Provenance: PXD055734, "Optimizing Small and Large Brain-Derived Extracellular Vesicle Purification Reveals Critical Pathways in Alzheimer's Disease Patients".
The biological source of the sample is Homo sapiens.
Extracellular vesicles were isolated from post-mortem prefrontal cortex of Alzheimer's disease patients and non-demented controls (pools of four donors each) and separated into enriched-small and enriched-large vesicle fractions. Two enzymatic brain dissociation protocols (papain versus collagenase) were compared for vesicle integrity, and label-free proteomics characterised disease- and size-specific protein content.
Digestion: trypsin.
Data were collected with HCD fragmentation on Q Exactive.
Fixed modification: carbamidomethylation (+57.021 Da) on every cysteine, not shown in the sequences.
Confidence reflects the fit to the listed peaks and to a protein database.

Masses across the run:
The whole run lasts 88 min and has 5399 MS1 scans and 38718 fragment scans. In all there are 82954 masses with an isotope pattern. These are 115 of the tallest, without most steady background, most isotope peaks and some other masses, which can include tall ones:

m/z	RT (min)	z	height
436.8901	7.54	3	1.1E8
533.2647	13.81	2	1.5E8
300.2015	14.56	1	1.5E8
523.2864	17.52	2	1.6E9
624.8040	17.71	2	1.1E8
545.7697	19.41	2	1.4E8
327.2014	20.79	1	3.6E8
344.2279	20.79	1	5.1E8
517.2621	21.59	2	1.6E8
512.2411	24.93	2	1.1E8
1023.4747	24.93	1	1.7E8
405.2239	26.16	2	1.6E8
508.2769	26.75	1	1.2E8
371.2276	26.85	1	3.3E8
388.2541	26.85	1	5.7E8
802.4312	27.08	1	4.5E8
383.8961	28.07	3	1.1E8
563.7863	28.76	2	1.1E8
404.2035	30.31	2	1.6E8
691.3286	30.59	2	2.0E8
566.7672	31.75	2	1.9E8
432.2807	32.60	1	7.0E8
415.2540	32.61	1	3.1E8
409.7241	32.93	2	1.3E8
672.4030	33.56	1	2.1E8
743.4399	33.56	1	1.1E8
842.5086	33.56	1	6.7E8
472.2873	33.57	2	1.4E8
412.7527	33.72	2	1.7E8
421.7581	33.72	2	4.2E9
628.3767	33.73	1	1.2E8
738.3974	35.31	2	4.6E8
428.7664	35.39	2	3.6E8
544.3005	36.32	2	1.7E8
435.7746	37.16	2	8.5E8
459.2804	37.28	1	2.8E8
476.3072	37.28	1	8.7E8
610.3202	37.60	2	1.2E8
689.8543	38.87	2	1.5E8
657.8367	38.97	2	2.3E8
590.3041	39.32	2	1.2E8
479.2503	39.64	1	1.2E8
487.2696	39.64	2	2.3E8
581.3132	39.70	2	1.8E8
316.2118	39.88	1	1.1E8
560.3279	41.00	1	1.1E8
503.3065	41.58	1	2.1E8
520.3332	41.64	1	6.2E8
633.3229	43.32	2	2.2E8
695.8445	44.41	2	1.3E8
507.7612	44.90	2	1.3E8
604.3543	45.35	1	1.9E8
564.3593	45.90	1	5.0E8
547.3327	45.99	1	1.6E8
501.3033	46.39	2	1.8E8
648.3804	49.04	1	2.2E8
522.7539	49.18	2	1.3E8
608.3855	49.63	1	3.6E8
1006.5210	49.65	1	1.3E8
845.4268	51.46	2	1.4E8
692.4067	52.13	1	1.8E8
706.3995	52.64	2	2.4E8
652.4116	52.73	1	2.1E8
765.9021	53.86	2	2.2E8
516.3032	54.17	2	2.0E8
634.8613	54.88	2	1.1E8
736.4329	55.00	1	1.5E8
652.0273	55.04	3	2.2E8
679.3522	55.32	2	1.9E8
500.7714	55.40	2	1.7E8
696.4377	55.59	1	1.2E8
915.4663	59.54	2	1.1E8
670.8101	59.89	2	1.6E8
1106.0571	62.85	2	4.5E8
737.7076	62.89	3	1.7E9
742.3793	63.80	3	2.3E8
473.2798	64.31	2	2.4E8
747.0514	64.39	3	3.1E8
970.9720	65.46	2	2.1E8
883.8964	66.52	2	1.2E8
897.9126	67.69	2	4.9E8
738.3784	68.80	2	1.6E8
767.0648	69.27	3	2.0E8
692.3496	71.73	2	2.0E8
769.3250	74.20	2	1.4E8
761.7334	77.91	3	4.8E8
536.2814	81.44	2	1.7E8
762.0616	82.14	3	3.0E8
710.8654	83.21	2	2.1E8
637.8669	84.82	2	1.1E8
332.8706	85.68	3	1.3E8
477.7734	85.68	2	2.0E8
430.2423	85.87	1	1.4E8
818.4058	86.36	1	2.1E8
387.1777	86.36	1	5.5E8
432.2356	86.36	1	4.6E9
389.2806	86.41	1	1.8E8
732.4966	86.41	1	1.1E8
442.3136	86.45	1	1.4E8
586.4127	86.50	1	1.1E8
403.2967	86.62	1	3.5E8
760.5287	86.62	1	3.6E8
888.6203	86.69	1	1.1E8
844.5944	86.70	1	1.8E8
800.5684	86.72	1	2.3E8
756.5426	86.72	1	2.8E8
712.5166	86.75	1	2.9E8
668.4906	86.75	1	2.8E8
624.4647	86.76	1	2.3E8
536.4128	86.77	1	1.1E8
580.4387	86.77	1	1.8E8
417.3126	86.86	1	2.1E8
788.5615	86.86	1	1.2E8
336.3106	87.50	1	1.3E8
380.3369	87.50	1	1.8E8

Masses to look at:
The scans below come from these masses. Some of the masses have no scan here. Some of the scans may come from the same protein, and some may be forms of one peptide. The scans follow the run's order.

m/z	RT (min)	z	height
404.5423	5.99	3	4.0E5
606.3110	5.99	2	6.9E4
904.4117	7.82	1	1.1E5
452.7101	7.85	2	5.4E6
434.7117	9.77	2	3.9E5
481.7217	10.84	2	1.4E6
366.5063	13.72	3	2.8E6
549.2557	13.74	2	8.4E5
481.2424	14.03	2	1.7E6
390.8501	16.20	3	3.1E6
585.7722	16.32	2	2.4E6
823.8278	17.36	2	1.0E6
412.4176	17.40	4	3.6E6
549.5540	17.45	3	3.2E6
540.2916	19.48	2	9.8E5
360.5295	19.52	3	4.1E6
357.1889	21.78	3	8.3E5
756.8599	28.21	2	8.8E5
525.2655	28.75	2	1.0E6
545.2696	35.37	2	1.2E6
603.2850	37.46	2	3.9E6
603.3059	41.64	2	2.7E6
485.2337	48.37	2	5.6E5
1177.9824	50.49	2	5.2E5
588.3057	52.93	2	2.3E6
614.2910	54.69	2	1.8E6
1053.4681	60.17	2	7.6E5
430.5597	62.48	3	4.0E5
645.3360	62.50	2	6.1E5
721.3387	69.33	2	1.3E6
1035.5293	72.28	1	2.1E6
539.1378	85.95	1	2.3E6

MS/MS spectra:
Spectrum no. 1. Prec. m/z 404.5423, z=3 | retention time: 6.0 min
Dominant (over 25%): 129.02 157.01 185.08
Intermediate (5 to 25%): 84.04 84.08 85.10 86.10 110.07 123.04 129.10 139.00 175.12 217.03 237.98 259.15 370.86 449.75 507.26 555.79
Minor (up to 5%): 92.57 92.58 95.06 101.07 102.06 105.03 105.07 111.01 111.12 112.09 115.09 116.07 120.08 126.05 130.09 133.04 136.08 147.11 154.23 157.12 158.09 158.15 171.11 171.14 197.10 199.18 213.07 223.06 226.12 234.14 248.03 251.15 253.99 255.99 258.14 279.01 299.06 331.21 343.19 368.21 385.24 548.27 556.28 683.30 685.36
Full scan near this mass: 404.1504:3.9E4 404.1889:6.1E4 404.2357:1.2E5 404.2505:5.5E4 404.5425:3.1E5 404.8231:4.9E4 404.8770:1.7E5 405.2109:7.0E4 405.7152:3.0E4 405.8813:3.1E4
Peak identities: 507.26 (y9++) | 449.75 (y8++) | 175.12 (y1) | 84.04 (imm(E-H2O)) | 555.79 (y10++) | 370.86 (y10+++) | 102.06 (imm(E)) | 158.09 (y1-NH3) | 685.36 (y6) | 101.07 (imm(Q)) | 112.09 (imm(R-NH3)) | 331.21 (y3) | 171.11 (a2) | 343.19 (y6++)
Match: TPDGRPQEVGR
Estimated probability: 90%
Protein: Integrin alpha-5 (ITGA5, P08648)

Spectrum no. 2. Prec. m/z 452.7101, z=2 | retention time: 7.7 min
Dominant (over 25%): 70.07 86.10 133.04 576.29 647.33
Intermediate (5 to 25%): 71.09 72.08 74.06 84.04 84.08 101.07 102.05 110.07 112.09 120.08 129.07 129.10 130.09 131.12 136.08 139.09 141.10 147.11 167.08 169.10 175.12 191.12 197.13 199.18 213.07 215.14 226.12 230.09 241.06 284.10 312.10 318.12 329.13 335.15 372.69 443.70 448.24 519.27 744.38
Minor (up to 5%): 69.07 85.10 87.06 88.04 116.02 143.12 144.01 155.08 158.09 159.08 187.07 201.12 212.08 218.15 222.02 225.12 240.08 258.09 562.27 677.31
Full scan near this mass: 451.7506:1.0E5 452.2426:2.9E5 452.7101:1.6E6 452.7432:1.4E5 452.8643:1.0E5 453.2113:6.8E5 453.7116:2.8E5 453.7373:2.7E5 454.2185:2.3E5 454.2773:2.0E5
Peak identities: 86.10 (imm(L/I)) | 70.07 (imm(P)) | 133.04 (a1) | 647.33 (y6) | 576.29 (y5) | 175.12 (y1) | 372.69 (y7++) | 141.10 (int. PA-CO) | 744.38 (y7) | 329.13 (b3) | 169.10 (int. PA) | 318.12 (y2-NH3) | 448.24 (y3) | 443.70 (prec-H2O++) | 101.07 (int. AG-CO) | 230.09 (a2) | 129.07 (int. AG) | 519.27 (y4) | 112.09 (imm(R-NH3)) | 335.15 (y2) | 226.12 (int. PAG) | 158.09 (y1-NH3) | 258.09 (b2) | 240.08 (b2-H2O)
Match: CPAGALCR
Estimated probability: 99%
Protein: Folate receptor beta (FOLR2, P14207)

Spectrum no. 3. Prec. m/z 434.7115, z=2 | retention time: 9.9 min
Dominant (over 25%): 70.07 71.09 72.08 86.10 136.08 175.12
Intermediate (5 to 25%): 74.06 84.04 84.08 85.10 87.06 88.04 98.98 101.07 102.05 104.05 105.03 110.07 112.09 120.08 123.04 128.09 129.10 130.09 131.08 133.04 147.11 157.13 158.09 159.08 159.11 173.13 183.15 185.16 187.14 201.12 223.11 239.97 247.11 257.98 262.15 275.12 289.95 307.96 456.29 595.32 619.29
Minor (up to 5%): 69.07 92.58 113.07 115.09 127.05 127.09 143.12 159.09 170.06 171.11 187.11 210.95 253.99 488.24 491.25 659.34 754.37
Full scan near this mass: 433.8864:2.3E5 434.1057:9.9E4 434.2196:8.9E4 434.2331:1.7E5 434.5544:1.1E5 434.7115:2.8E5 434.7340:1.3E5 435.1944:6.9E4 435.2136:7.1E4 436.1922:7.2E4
Peak identities: no assignments
Match: no reliable match

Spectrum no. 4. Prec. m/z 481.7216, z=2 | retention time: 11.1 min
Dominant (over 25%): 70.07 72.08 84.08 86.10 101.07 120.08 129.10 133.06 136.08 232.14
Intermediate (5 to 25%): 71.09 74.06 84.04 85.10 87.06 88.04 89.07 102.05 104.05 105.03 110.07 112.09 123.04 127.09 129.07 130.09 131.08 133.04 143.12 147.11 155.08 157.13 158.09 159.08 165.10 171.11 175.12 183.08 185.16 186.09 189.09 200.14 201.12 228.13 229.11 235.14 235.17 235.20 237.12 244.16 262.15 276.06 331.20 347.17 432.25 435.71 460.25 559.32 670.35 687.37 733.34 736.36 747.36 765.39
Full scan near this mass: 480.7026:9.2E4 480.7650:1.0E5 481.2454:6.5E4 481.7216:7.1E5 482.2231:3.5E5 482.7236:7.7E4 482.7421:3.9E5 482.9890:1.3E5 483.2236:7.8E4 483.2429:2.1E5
Peak identities: 86.10 (imm(L/I)) | 72.08 (imm(V)) | 232.14 (y2) | 101.07 (imm(Q)) | 84.04 (imm(Q-NH3)) | 175.12 (y1) | 460.25 (y4) | 88.04 (a1) | 559.32 (y5) | 276.06 (b2) | 347.17 (y3) | 133.04 (imm(C(cam))) | 670.35 (y6-NH3) | 687.37 (y6) | 158.09 (y1-NH3) | 112.09 (imm(R-NH3))
Match: DCQVIDGR
Estimated probability: 99%
Protein: Tubulin polymerization-promoting protein (TPPP, O94811)

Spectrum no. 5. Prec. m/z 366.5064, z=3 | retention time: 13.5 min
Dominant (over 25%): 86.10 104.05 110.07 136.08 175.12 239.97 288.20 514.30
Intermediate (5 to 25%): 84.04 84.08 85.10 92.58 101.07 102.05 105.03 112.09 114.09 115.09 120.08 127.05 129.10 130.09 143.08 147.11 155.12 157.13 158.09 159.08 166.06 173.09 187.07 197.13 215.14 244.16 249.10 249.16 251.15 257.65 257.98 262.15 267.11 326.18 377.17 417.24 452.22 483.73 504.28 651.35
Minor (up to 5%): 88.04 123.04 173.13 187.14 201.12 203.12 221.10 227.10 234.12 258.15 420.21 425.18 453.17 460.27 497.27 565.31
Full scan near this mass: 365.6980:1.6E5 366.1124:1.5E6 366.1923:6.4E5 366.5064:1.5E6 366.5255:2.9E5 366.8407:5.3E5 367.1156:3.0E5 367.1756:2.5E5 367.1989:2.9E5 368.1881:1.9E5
Peak identities: 110.07 (imm(H)) | 86.10 (imm(L/I)) | 104.05 (imm(M)) | 514.30 (y4) | 175.12 (y1) | 288.20 (y2) | 159.08 (int. DA-CO) | 84.04 (imm(E-H2O)) | 257.65 (y4++) | 326.18 (y5++) | 102.05 (imm(E)) | 651.35 (y5) | 417.24 (y3) | 187.07 (int. DA) | 158.09 (y1-NH3) | 267.11 (int. EH) | 483.73 (y8++) | 112.09 (imm(R-NH3)) | 249.10 (int. EH-H2O) | 88.04 (imm(D)) | 227.10 (int. PE) | 497.27 (y4-NH3) | 453.17 (int. DAEH)
Match: MDAEHPELR
Estimated probability: 99%
Protein: Secernin-1 (SCRN1, Q12765)

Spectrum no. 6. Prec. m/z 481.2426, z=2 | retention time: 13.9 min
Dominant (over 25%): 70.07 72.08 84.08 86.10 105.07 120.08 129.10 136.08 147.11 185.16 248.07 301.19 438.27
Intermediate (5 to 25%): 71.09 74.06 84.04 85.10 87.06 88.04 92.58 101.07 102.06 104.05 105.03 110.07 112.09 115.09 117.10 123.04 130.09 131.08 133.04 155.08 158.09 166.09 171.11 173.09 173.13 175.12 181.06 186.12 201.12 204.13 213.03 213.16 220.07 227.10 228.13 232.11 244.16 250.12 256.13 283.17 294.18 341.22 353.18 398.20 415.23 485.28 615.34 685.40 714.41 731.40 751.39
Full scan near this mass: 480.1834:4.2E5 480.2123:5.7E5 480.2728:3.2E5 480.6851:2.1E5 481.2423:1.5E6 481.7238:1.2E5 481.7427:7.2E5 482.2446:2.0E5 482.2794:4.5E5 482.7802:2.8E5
Peak identities: 72.08 (imm(V)) | 86.10 (imm(L/I)) | 301.19 (y3) | 129.10 (y1-H2O) | 70.07 (imm(P)) | 248.07 (b2) | 84.08 (imm(K-NH3)) | 147.11 (y1) | 615.34 (y6) | 133.04 (imm(C(cam))) | 714.41 (y7) | 220.07 (a2) | 415.23 (y4) | 204.13 (y2) | 87.06 (imm(N)) | 130.09 (y1-NH3) | 398.20 (y4-NH3) | 283.17 (y3-H2O) | 186.12 (y2-H2O)
Match: SCVSLNPGK
Estimated probability: 99%
Protein: Macrophage mannose receptor 1 (MRC1, P22897)

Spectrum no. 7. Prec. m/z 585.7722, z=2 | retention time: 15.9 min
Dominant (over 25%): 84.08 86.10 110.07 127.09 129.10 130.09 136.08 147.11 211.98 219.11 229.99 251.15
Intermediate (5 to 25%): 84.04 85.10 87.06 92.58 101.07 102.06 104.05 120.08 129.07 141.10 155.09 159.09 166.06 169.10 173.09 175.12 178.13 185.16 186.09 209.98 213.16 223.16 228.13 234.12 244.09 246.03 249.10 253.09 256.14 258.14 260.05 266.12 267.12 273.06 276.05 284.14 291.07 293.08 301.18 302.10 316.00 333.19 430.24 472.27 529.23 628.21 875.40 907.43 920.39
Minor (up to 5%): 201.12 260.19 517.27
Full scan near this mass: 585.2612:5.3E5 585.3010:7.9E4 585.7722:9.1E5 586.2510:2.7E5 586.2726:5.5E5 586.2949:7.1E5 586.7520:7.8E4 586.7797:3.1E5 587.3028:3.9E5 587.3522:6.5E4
Peak identities: 110.07 (imm(H)) | 86.10 (imm(L/I)) | 147.11 (y1) | 129.10 (y1-H2O) | 84.08 (imm(K-NH3)) | 251.15 (b2) | 130.09 (y1-NH3) | 430.24 (y3) | 920.39 (y7) | 84.04 (imm(Q-NH3)) | 529.23 (y8++) | 101.07 (imm(Q)) | 223.16 (a2) | 333.19 (y2) | 159.09 (imm(W)) | 517.27 (y4)
Match: LHDQCSPWK
Estimated probability: 99%
Protein: Folate receptor beta (FOLR2, P14207)

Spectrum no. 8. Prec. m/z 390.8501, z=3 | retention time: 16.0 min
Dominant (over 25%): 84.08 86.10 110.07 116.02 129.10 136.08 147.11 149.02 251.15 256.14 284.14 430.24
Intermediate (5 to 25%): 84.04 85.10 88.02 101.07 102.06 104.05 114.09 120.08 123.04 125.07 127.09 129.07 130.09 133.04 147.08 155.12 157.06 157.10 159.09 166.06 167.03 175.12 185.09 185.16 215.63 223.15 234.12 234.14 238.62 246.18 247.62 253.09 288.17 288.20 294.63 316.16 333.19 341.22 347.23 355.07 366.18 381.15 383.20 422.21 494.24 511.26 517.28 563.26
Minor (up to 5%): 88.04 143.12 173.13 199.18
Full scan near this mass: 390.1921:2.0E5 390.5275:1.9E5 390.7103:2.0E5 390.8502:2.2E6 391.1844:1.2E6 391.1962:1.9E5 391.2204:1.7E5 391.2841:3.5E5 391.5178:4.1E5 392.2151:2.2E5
Same neutral mass as scan 7, in a different charge state and at about the same time. The peaks in common include scan 7's b2, y1, y2, y3 and y4.
Peak identities: 86.10 (imm(L/I)) | 251.15 (b2) | 147.11 (y1) | 110.07 (imm(H)) | 129.10 (y1-H2O) | 84.08 (imm(K-NH3)) | 430.24 (y3) | 133.04 (imm(C(cam))) | 333.19 (y2) | 84.04 (imm(Q-NH3)) | 130.09 (y1-NH3) | 159.09 (imm(W)) | 366.18 (b3) | 494.24 (b4) | 247.62 (b4++) | 215.63 (y3++) | 517.28 (y4) | 101.07 (imm(Q)) | 381.15 (int. HDQ) | 316.16 (y2-NH3) | 238.62 (b4-H2O++) | 223.15 (a2) | 88.04 (imm(D))
Match: LHDQCSPWK
Estimated probability: 99%
Protein: Folate receptor beta (FOLR2, P14207)

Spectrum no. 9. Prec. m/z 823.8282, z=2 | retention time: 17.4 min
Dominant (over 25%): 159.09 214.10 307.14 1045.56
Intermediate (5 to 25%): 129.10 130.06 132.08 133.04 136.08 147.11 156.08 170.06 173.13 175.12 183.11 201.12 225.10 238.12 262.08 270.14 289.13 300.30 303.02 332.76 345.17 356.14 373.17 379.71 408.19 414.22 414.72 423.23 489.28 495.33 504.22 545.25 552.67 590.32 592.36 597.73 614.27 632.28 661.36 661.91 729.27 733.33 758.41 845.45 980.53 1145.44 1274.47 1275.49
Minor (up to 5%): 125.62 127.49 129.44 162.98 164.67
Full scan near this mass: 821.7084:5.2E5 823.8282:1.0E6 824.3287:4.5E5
Peak identities: 159.09 (imm(W)) | 307.14 (y2) | 345.17 (a2) | 408.19 (y3) | 129.10 (y1-H2O) | 733.33 (y6) | 1145.44 (y9) | 147.11 (y1) | 545.25 (y4) | 632.28 (y5) | 373.17 (b2) | 614.27 (y5-H2O) | 289.13 (y2-H2O) | 133.04 (imm(C(cam)))
Match: WWEDCHTSHTCK
Estimated probability: 99%
Protein: Folate receptor beta (FOLR2, P14207)

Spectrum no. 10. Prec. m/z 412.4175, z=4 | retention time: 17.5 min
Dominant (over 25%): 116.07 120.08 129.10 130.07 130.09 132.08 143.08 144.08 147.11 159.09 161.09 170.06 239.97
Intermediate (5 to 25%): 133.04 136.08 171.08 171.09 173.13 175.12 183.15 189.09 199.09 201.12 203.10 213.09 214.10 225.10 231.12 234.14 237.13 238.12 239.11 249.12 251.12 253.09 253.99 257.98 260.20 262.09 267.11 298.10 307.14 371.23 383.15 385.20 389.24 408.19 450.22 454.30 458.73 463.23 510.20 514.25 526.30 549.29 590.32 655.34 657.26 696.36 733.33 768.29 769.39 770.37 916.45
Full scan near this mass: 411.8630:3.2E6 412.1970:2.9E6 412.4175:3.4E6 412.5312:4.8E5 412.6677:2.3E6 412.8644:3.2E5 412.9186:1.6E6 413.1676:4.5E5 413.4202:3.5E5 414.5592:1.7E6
The same neutral mass as scan 9, in a different charge state and at about the same time. Recurring here: that scan's y1, y2, y3 and y6.
Peak identities: 159.09 (imm(W)) | 129.10 (y1-H2O) | 147.11 (y1) | 130.09 (y1-NH3) | 307.14 (y2) | 408.19 (y3) | 133.04 (imm(C(cam))) | 733.33 (y6)
Match: WWEDCHTSHTCK
Estimated probability: 90%
Protein: Folate receptor beta (FOLR2, P14207)
Further peaks fit a co-eluting peptide: STEFNEHELK/3 at m/z 411.86, with 189.09 (b2) | 260.20 (y2) | 389.24 (y3) | 526.30 (y4) | 655.34 (y5) | 769.39 (y6) | 916.45 (y7)

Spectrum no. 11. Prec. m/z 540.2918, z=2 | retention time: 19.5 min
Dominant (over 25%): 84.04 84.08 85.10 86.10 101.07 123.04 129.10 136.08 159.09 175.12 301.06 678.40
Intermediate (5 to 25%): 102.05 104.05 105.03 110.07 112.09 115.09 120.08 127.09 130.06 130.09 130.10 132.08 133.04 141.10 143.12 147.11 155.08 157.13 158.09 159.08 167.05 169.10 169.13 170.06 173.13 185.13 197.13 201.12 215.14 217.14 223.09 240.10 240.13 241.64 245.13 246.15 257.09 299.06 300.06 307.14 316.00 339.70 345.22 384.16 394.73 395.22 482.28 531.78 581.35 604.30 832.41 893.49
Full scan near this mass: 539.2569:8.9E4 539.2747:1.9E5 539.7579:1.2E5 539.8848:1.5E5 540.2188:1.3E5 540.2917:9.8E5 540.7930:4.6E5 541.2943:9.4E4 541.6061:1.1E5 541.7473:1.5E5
Peak identities: 159.09 (imm(W)) | 678.40 (y6) | 101.07 (imm(Q)) | 175.12 (y1) | 84.04 (imm(Q-NH3)) | 110.07 (imm(H)) | 395.22 (y7-NH3++) | 482.28 (y4) | 246.15 (y2) | 893.49 (y8) | 345.22 (y3) | 112.09 (imm(R-NH3)) | 241.64 (y4++) | 339.70 (y6++) | 581.35 (y5) | 531.78 (prec-NH3++) | 384.16 (b3-H2O) | 158.09 (y1-NH3)
Match: WSQPVHVAR
Estimated probability: 99%
Protein: Protein 4.2 (EPB42, P16452)

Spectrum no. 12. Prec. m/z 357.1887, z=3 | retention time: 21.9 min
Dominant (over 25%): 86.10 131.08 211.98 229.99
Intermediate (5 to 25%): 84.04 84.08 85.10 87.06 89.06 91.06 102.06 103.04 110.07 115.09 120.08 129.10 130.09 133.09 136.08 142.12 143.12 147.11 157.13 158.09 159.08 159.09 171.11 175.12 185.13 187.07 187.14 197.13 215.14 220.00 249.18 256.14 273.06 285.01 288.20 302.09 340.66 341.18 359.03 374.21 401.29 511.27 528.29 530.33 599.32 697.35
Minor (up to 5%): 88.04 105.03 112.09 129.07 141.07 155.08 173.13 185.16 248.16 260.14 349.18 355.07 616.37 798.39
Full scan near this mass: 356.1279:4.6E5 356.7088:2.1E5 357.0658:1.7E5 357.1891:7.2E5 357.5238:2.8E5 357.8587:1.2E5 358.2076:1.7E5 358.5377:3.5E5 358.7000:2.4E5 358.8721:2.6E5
Peak identities: 86.10 (imm(L/I)) | 131.08 (a2) | 175.12 (y1) | 159.08 (b2) | 110.07 (imm(H)) | 511.27 (y4) | 159.09 (imm(W)) | 256.14 (y4++) | 374.21 (y3) | 84.04 (imm(Q-NH3)) | 697.35 (y5) | 158.09 (y1-NH3) | 340.66 (y5-NH3++) | 112.09 (imm(R-NH3)) | 349.18 (y5++) | 141.07 (b2-H2O) | 798.39 (y6)
Match: SALTWHQAR
Estimated probability: 99%
Protein: Macrophage mannose receptor 1 (MRC1, P22897)

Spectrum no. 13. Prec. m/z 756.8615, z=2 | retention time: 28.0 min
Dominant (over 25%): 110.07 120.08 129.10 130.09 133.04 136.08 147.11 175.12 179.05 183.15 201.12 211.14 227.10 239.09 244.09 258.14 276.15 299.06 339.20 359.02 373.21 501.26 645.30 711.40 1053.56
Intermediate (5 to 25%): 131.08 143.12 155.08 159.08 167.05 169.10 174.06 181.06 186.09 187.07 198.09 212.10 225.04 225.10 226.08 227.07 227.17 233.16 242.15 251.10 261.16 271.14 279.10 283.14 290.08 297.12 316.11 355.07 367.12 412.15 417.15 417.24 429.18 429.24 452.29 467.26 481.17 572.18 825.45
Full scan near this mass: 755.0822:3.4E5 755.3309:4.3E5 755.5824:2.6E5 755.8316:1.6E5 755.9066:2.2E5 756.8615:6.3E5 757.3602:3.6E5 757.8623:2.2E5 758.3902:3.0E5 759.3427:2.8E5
Peak identities: 373.21 (y3) | 129.10 (y1-H2O) | 147.11 (y1) | 711.40 (y7) | 339.20 (int. PLGA) | 133.04 (imm(C(cam))) | 244.09 (b2) | 258.14 (y2-H2O) | 130.09 (y1-NH3) | 501.26 (y5) | 276.15 (y2) | 825.45 (y8) | 227.07 (b2-NH3) | 412.15 (b4-NH3) | 226.08 (b2-H2O) | 242.15 (int. LGA) | 572.18 (b5-NH3) | 297.12 (b3-H2O)
Match: QDANCVNPLGAPEK
Estimated probability: 99%
Protein: Receptor-type tyrosine-protein phosphatase C (PTPRC, P08575)

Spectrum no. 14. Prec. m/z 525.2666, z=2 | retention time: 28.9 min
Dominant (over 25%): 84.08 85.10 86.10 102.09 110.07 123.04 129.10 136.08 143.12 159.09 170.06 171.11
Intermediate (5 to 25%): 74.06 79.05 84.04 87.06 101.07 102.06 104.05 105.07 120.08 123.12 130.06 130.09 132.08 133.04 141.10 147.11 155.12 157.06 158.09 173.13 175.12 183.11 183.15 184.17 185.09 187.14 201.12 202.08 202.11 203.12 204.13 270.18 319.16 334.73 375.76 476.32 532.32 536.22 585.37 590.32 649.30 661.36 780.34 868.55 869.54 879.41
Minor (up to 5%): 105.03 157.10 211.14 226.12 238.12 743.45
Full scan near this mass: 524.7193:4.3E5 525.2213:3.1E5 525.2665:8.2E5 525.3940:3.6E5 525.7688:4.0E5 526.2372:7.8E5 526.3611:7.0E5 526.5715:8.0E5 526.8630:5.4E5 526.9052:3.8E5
Peak identities: 86.10 (imm(L/I)) | 143.12 (a2) | 171.11 (b2) | 175.12 (y1) | 780.34 (y6) | 649.30 (y5) | 536.22 (y4) | 104.05 (imm(M)) | 270.18 (b3) | 87.06 (imm(N)) | 879.41 (y7) | 133.04 (imm(C(cam))) | 158.09 (y1-NH3)
Match: AVVMISCNR
Estimated probability: 99%
Protein: Cation-dependent mannose-6-phosphate receptor (M6PR, P20645)

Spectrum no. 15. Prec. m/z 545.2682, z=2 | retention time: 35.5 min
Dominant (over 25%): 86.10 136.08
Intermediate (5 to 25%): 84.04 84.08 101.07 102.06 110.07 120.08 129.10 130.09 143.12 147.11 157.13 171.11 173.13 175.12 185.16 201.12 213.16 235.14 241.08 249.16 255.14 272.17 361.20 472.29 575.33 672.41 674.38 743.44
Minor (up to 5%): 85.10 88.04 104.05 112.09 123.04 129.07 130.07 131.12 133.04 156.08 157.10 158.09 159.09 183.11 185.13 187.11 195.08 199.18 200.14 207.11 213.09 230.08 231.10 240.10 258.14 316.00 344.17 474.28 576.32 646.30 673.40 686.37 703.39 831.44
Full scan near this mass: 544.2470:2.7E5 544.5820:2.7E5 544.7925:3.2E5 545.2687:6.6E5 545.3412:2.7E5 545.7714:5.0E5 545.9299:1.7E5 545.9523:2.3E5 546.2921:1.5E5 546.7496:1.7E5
Peak identities: 86.10 (imm(L/I)) | 175.12 (y1) | 84.04 (imm(E-H2O)) | 101.07 (imm(Q)) | 102.06 (a1) | 361.20 (y2) | 575.33 (y4) | 241.08 (b2-H2O) | 159.09 (imm(W)) | 158.09 (y1-NH3) | 703.39 (y5) | 474.28 (y3) | 231.10 (a2) | 831.44 (y6) | 112.09 (imm(R-NH3)) | 344.17 (y2-NH3) | 686.37 (y5-NH3)
Match: EEQQTIWR
Estimated probability: 99%
Protein: Macrophage mannose receptor 1 (MRC1, P22897)

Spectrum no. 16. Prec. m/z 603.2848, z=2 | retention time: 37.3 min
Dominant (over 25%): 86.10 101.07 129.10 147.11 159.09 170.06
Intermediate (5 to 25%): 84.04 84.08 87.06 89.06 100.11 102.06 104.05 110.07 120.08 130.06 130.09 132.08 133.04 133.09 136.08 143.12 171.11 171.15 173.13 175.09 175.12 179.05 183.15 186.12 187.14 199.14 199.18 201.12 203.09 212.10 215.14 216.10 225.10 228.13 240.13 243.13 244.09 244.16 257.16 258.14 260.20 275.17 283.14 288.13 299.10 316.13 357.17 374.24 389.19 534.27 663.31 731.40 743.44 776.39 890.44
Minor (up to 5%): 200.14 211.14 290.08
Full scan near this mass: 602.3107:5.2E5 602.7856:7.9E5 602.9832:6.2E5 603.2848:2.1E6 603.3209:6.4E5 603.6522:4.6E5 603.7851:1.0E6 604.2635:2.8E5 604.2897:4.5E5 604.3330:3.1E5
Peak identities: 86.10 (imm(L/I)) | 159.09 (imm(W)) | 129.10 (y1-H2O) | 101.07 (imm(Q)) | 147.11 (y1) | 84.08 (imm(K-NH3)) | 84.04 (imm(E-H2O)) | 130.09 (y1-NH3) | 258.14 (y2-NH3) | 102.06 (imm(E)) | 133.04 (imm(C(cam))) | 890.44 (y7) | 87.06 (imm(N)) | 275.17 (y2) | 316.13 (b2) | 257.16 (y2-H2O) | 534.27 (y4) | 663.31 (y5) | 357.17 (int. ENL) | 288.13 (a2) | 776.39 (y6) | 374.24 (y3)
Match: WENLECVQK
Estimated probability: 99%
Protein: Macrophage mannose receptor 1 (MRC1, P22897)

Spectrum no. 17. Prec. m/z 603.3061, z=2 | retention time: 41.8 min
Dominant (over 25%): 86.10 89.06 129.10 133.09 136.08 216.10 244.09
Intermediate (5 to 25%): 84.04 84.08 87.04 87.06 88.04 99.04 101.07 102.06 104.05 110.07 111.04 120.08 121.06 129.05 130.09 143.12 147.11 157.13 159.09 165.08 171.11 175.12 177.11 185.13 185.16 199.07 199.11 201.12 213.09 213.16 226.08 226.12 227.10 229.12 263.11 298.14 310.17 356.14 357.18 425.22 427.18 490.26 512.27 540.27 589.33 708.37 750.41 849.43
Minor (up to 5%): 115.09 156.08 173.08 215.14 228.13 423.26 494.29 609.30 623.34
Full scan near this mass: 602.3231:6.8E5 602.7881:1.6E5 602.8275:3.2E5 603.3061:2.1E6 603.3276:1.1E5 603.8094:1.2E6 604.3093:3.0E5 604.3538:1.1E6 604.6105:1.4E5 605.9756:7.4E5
Peak identities: 86.10 (imm(L/I)) | 244.09 (b2) | 129.10 (y1-H2O) | 216.10 (a2) | 136.08 (imm(Y)) | 84.08 (imm(K-NH3)) | 427.18 (int. PEEA) | 849.43 (y7) | 147.11 (y1) | 226.08 (b2-H2O) | 356.14 (int. PEE) | 102.06 (imm(E)) | 87.06 (a1) | 357.18 (b3) | 540.27 (int. PEEAL) | 310.17 (y2) | 84.04 (imm(E-H2O)) | 130.09 (y1-NH3) | 425.22 (y7++) | 494.29 (y4) | 423.26 (y3) | 623.34 (y5)
Match: NEIPEEALYK
Estimated probability: 99%
Protein: Plasma membrane calcium-transporting ATPase 1 (ATP2B1, P20020)

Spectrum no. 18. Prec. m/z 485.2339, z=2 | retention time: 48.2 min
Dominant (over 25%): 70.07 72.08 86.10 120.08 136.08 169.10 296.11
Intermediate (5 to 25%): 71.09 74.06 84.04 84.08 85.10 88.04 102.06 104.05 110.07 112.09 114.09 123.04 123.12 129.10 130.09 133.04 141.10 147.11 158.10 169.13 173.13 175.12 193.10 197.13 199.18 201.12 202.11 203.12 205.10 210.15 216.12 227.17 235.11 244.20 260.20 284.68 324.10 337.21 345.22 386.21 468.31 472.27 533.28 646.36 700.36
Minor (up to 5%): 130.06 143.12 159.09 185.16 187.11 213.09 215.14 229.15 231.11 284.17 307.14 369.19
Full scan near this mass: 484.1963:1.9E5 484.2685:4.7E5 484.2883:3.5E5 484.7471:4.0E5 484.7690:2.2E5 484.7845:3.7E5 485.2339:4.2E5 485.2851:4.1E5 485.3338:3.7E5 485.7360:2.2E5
Peak identities: 86.10 (imm(L/I)) | 70.07 (imm(P)) | 296.11 (a2) | 120.08 (imm(F)) | 136.08 (imm(Y)) | 175.12 (y1) | 533.28 (y5) | 386.21 (y4) | 646.36 (y6) | 133.04 (a1) | 324.10 (b2) | 112.09 (imm(R-NH3)) | 369.19 (y4-NH3)
Match: CYIFPGGR
Estimated probability: 65%
Protein: Microtubule-associated protein 1B (MAP1B, P46821) (or a close relative), if the peptide is right

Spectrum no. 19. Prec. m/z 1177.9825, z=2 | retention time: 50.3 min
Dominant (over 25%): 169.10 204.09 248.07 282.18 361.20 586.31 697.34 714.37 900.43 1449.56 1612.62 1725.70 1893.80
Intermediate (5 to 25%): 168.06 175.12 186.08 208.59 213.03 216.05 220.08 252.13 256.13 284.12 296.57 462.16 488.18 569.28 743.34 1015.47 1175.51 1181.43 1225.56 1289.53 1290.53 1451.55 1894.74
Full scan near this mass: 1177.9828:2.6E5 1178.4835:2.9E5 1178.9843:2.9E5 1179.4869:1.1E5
Peak identities: 586.31 (y4) | 714.37 (y5) | 248.07 (b2) | 1612.62 (y12) | 1449.56 (y11) | 900.43 (y7) | 697.34 (y5-NH3) | 169.10 (int. PA) | 282.18 (int. PAL) | 361.20 (y2) | 1893.80 (y15) | 1725.70 (y13) | 284.12 (int. DPA) | 569.28 (y4-NH3) | 743.34 (b7) | 1290.53 (y10 13C) | 1289.53 (y10) | 175.12 (y1) | 462.16 (b4) | 220.08 (a2)
Match: SCVDPALYCNCDADQPQWR
Estimated probability: 99%
Protein: Contactin-associated protein 1 (CNTNAP1, P78357)

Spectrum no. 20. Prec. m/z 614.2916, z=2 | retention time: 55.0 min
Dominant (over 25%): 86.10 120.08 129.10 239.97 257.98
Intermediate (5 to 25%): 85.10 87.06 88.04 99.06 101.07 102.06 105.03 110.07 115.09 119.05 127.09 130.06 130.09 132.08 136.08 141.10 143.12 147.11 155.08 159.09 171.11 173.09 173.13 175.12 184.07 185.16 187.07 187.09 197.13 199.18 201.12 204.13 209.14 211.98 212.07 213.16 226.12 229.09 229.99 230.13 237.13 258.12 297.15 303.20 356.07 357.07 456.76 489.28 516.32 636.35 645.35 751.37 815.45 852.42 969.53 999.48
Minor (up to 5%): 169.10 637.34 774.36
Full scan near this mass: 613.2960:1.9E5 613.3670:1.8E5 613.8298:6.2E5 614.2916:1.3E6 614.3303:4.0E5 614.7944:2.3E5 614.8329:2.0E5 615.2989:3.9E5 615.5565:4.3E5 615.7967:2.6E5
Peak identities: 120.08 (imm(F)) | 175.12 (y1) | 87.06 (a1) | 229.09 (b2) | 852.42 (y7) | 636.35 (y5) | 751.37 (y6) | 212.07 (b2-NH3) | 999.48 (y8) | 88.04 (imm(D)) | 489.28 (y4)
Match: NNFTDFTNVR
Estimated probability: 99%
Protein: Adenosine 5'-monophosphoramidase HINT3 (HINT3, Q9NQE9)

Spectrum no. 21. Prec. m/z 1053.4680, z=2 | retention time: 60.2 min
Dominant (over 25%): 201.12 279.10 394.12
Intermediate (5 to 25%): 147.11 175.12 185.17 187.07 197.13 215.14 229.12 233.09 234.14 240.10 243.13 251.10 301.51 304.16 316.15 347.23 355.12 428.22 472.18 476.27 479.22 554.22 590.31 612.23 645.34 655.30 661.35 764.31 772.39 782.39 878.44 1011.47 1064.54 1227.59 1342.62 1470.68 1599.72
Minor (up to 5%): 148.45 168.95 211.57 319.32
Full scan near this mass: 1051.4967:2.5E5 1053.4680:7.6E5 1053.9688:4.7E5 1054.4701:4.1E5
Peak identities: 394.12 (b3) | 279.10 (b2) | 201.12 (int. LS) | 661.35 (y6) | 1470.68 (y13) | 590.31 (y5) | 243.13 (int. IE) | 554.22 (int. N[Deamidated]YFQ) | 1064.54 (y9) | 1599.72 (y14) | 229.12 (int. DI) | 1227.59 (y10) | 1342.62 (y11) | 772.39 (y7-NH3) | 347.23 (y3) | 234.14 (y2) | 147.11 (y1) | 476.27 (y4) | 251.10 (a2) | 764.31 (b7) | 215.14 (int. IE-CO) | 187.07 (int. EG)
Match: YDDIEGAN[Deamidated]YFQQANELSK
Estimated probability: 99%
Protein: NADH-ubiquinone oxidoreductase 75 kDa subunit, mitochondrial (NDUFS1, P28331)

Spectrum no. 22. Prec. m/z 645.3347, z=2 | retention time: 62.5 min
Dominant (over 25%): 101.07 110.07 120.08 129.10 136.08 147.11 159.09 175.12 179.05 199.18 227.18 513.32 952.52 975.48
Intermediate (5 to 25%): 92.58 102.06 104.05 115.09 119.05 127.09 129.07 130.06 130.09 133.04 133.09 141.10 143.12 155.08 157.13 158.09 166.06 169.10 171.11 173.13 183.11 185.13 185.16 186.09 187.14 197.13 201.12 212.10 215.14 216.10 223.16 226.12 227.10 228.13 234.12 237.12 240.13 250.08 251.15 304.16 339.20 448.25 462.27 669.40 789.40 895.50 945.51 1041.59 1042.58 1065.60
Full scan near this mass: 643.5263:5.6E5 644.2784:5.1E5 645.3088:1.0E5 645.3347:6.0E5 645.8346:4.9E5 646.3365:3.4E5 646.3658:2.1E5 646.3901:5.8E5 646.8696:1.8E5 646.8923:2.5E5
Peak identities: 175.12 (y1) | 159.09 (imm(W)) | 975.48 (y8) | 102.06 (imm(E)) | 789.40 (y7) | 158.09 (y1-NH3) | 304.16 (y2)
Match: KWWSAVVEER
Estimated probability: 90%
Protein: Protein 4.2 (EPB42, P16452)

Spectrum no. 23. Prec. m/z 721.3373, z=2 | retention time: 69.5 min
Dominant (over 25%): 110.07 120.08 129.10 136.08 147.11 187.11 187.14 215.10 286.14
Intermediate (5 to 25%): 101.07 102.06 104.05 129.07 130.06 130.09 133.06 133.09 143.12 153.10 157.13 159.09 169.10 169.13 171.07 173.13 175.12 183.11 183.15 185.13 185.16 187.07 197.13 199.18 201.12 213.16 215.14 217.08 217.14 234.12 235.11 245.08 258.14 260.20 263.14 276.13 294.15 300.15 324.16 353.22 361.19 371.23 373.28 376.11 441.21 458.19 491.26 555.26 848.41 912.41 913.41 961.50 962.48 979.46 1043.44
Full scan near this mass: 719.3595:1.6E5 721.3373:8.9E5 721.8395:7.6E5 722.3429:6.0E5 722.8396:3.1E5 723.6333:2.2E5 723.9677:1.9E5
Peak identities: 215.10 (b2) | 286.14 (b3) | 120.08 (imm(F)) | 147.11 (y1) | 129.10 (y1-H2O) | 187.11 (a2) | 294.15 (y2) | 130.09 (y1-NH3) | 300.15 (int. DAL) | 848.41 (y7-CH4SO) | 491.26 (y4-CH4SO) | 441.21 (y3) | 104.05 (imm(M)) | 555.26 (y4) | 102.06 (imm(E)) | 376.11 (int. MDE) | 1043.44 (y8) | 913.41 (y7 13C) | 912.41 (y7) | 276.13 (y2-H2O) | 258.14 (a3)
Match: VDALMDEINFM[Oxidation]K
Estimated probability: 99%
Protein: Keratin, type II cytoskeletal 5 (KRT5, P13647) (or a close relative), a common contaminant

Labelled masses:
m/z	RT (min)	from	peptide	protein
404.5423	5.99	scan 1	TPDGRPQEVGR	ITGA5
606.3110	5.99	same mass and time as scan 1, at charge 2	TPDGRPQEVGR	ITGA5
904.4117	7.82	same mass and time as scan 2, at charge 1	CPAGALCR	FOLR2
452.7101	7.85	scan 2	CPAGALCR	FOLR2
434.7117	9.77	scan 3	not assigned	-
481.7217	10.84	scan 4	DCQVIDGR	TPPP
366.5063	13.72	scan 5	MDAEHPELR	SCRN1
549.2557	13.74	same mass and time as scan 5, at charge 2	MDAEHPELR	SCRN1
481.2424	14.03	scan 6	SCVSLNPGK	MRC1
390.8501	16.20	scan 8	LHDQCSPWK	FOLR2
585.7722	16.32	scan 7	LHDQCSPWK	FOLR2
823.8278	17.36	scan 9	WWEDCHTSHTCK	FOLR2
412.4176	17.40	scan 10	WWEDCHTSHTCK	FOLR2
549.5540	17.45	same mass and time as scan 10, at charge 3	WWEDCHTSHTCK	FOLR2
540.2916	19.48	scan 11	WSQPVHVAR	EPB42
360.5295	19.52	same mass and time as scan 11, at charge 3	WSQPVHVAR	EPB42
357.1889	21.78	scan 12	SALTWHQAR	MRC1
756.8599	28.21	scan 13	QDANCVNPLGAPEK	PTPRC
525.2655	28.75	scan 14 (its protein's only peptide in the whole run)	AVVMISCNR	M6PR (rests on one peptide)
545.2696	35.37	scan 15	EEQQTIWR	MRC1
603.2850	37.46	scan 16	WENLECVQK	MRC1
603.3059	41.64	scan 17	NEIPEEALYK	ATP2B1
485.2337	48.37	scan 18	CYIFPGGR (uncertain)	MAP1B (or a close relative), if the peptide is right
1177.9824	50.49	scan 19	SCVDPALYCNCDADQPQWR	CNTNAP1
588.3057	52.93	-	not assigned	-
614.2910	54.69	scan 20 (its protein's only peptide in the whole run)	NNFTDFTNVR	HINT3 (rests on one peptide)
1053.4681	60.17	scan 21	YDDIEGAN[Deamidated]YFQQANELSK	NDUFS1
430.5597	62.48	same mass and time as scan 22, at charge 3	KWWSAVVEER	EPB42
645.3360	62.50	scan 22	KWWSAVVEER	EPB42
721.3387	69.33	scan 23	VDALMDEINFM[Oxidation]K	KRT5 (or a close relative), a contaminant
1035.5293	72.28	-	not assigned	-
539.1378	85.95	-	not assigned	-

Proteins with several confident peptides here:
- Scans 2, 7, 8, 9 and 10: 3 peptides of Folate receptor beta (FOLR2, P14207). These scans cover residues 47-55, 136-147 and 163-170 of its 255 residues.
- Scans 6, 12, 15 and 16: 4 peptides of Macrophage mannose receptor 1 (MRC1, P22897). These scans cover residues 236-244, 315-323, 327-335 and 694-701 of its 1456 residues.
- Scans 11 and 22: 2 peptides of Protein 4.2 (EPB42, P16452). These scans cover residues 88-97 and 205-213 of its 691 residues.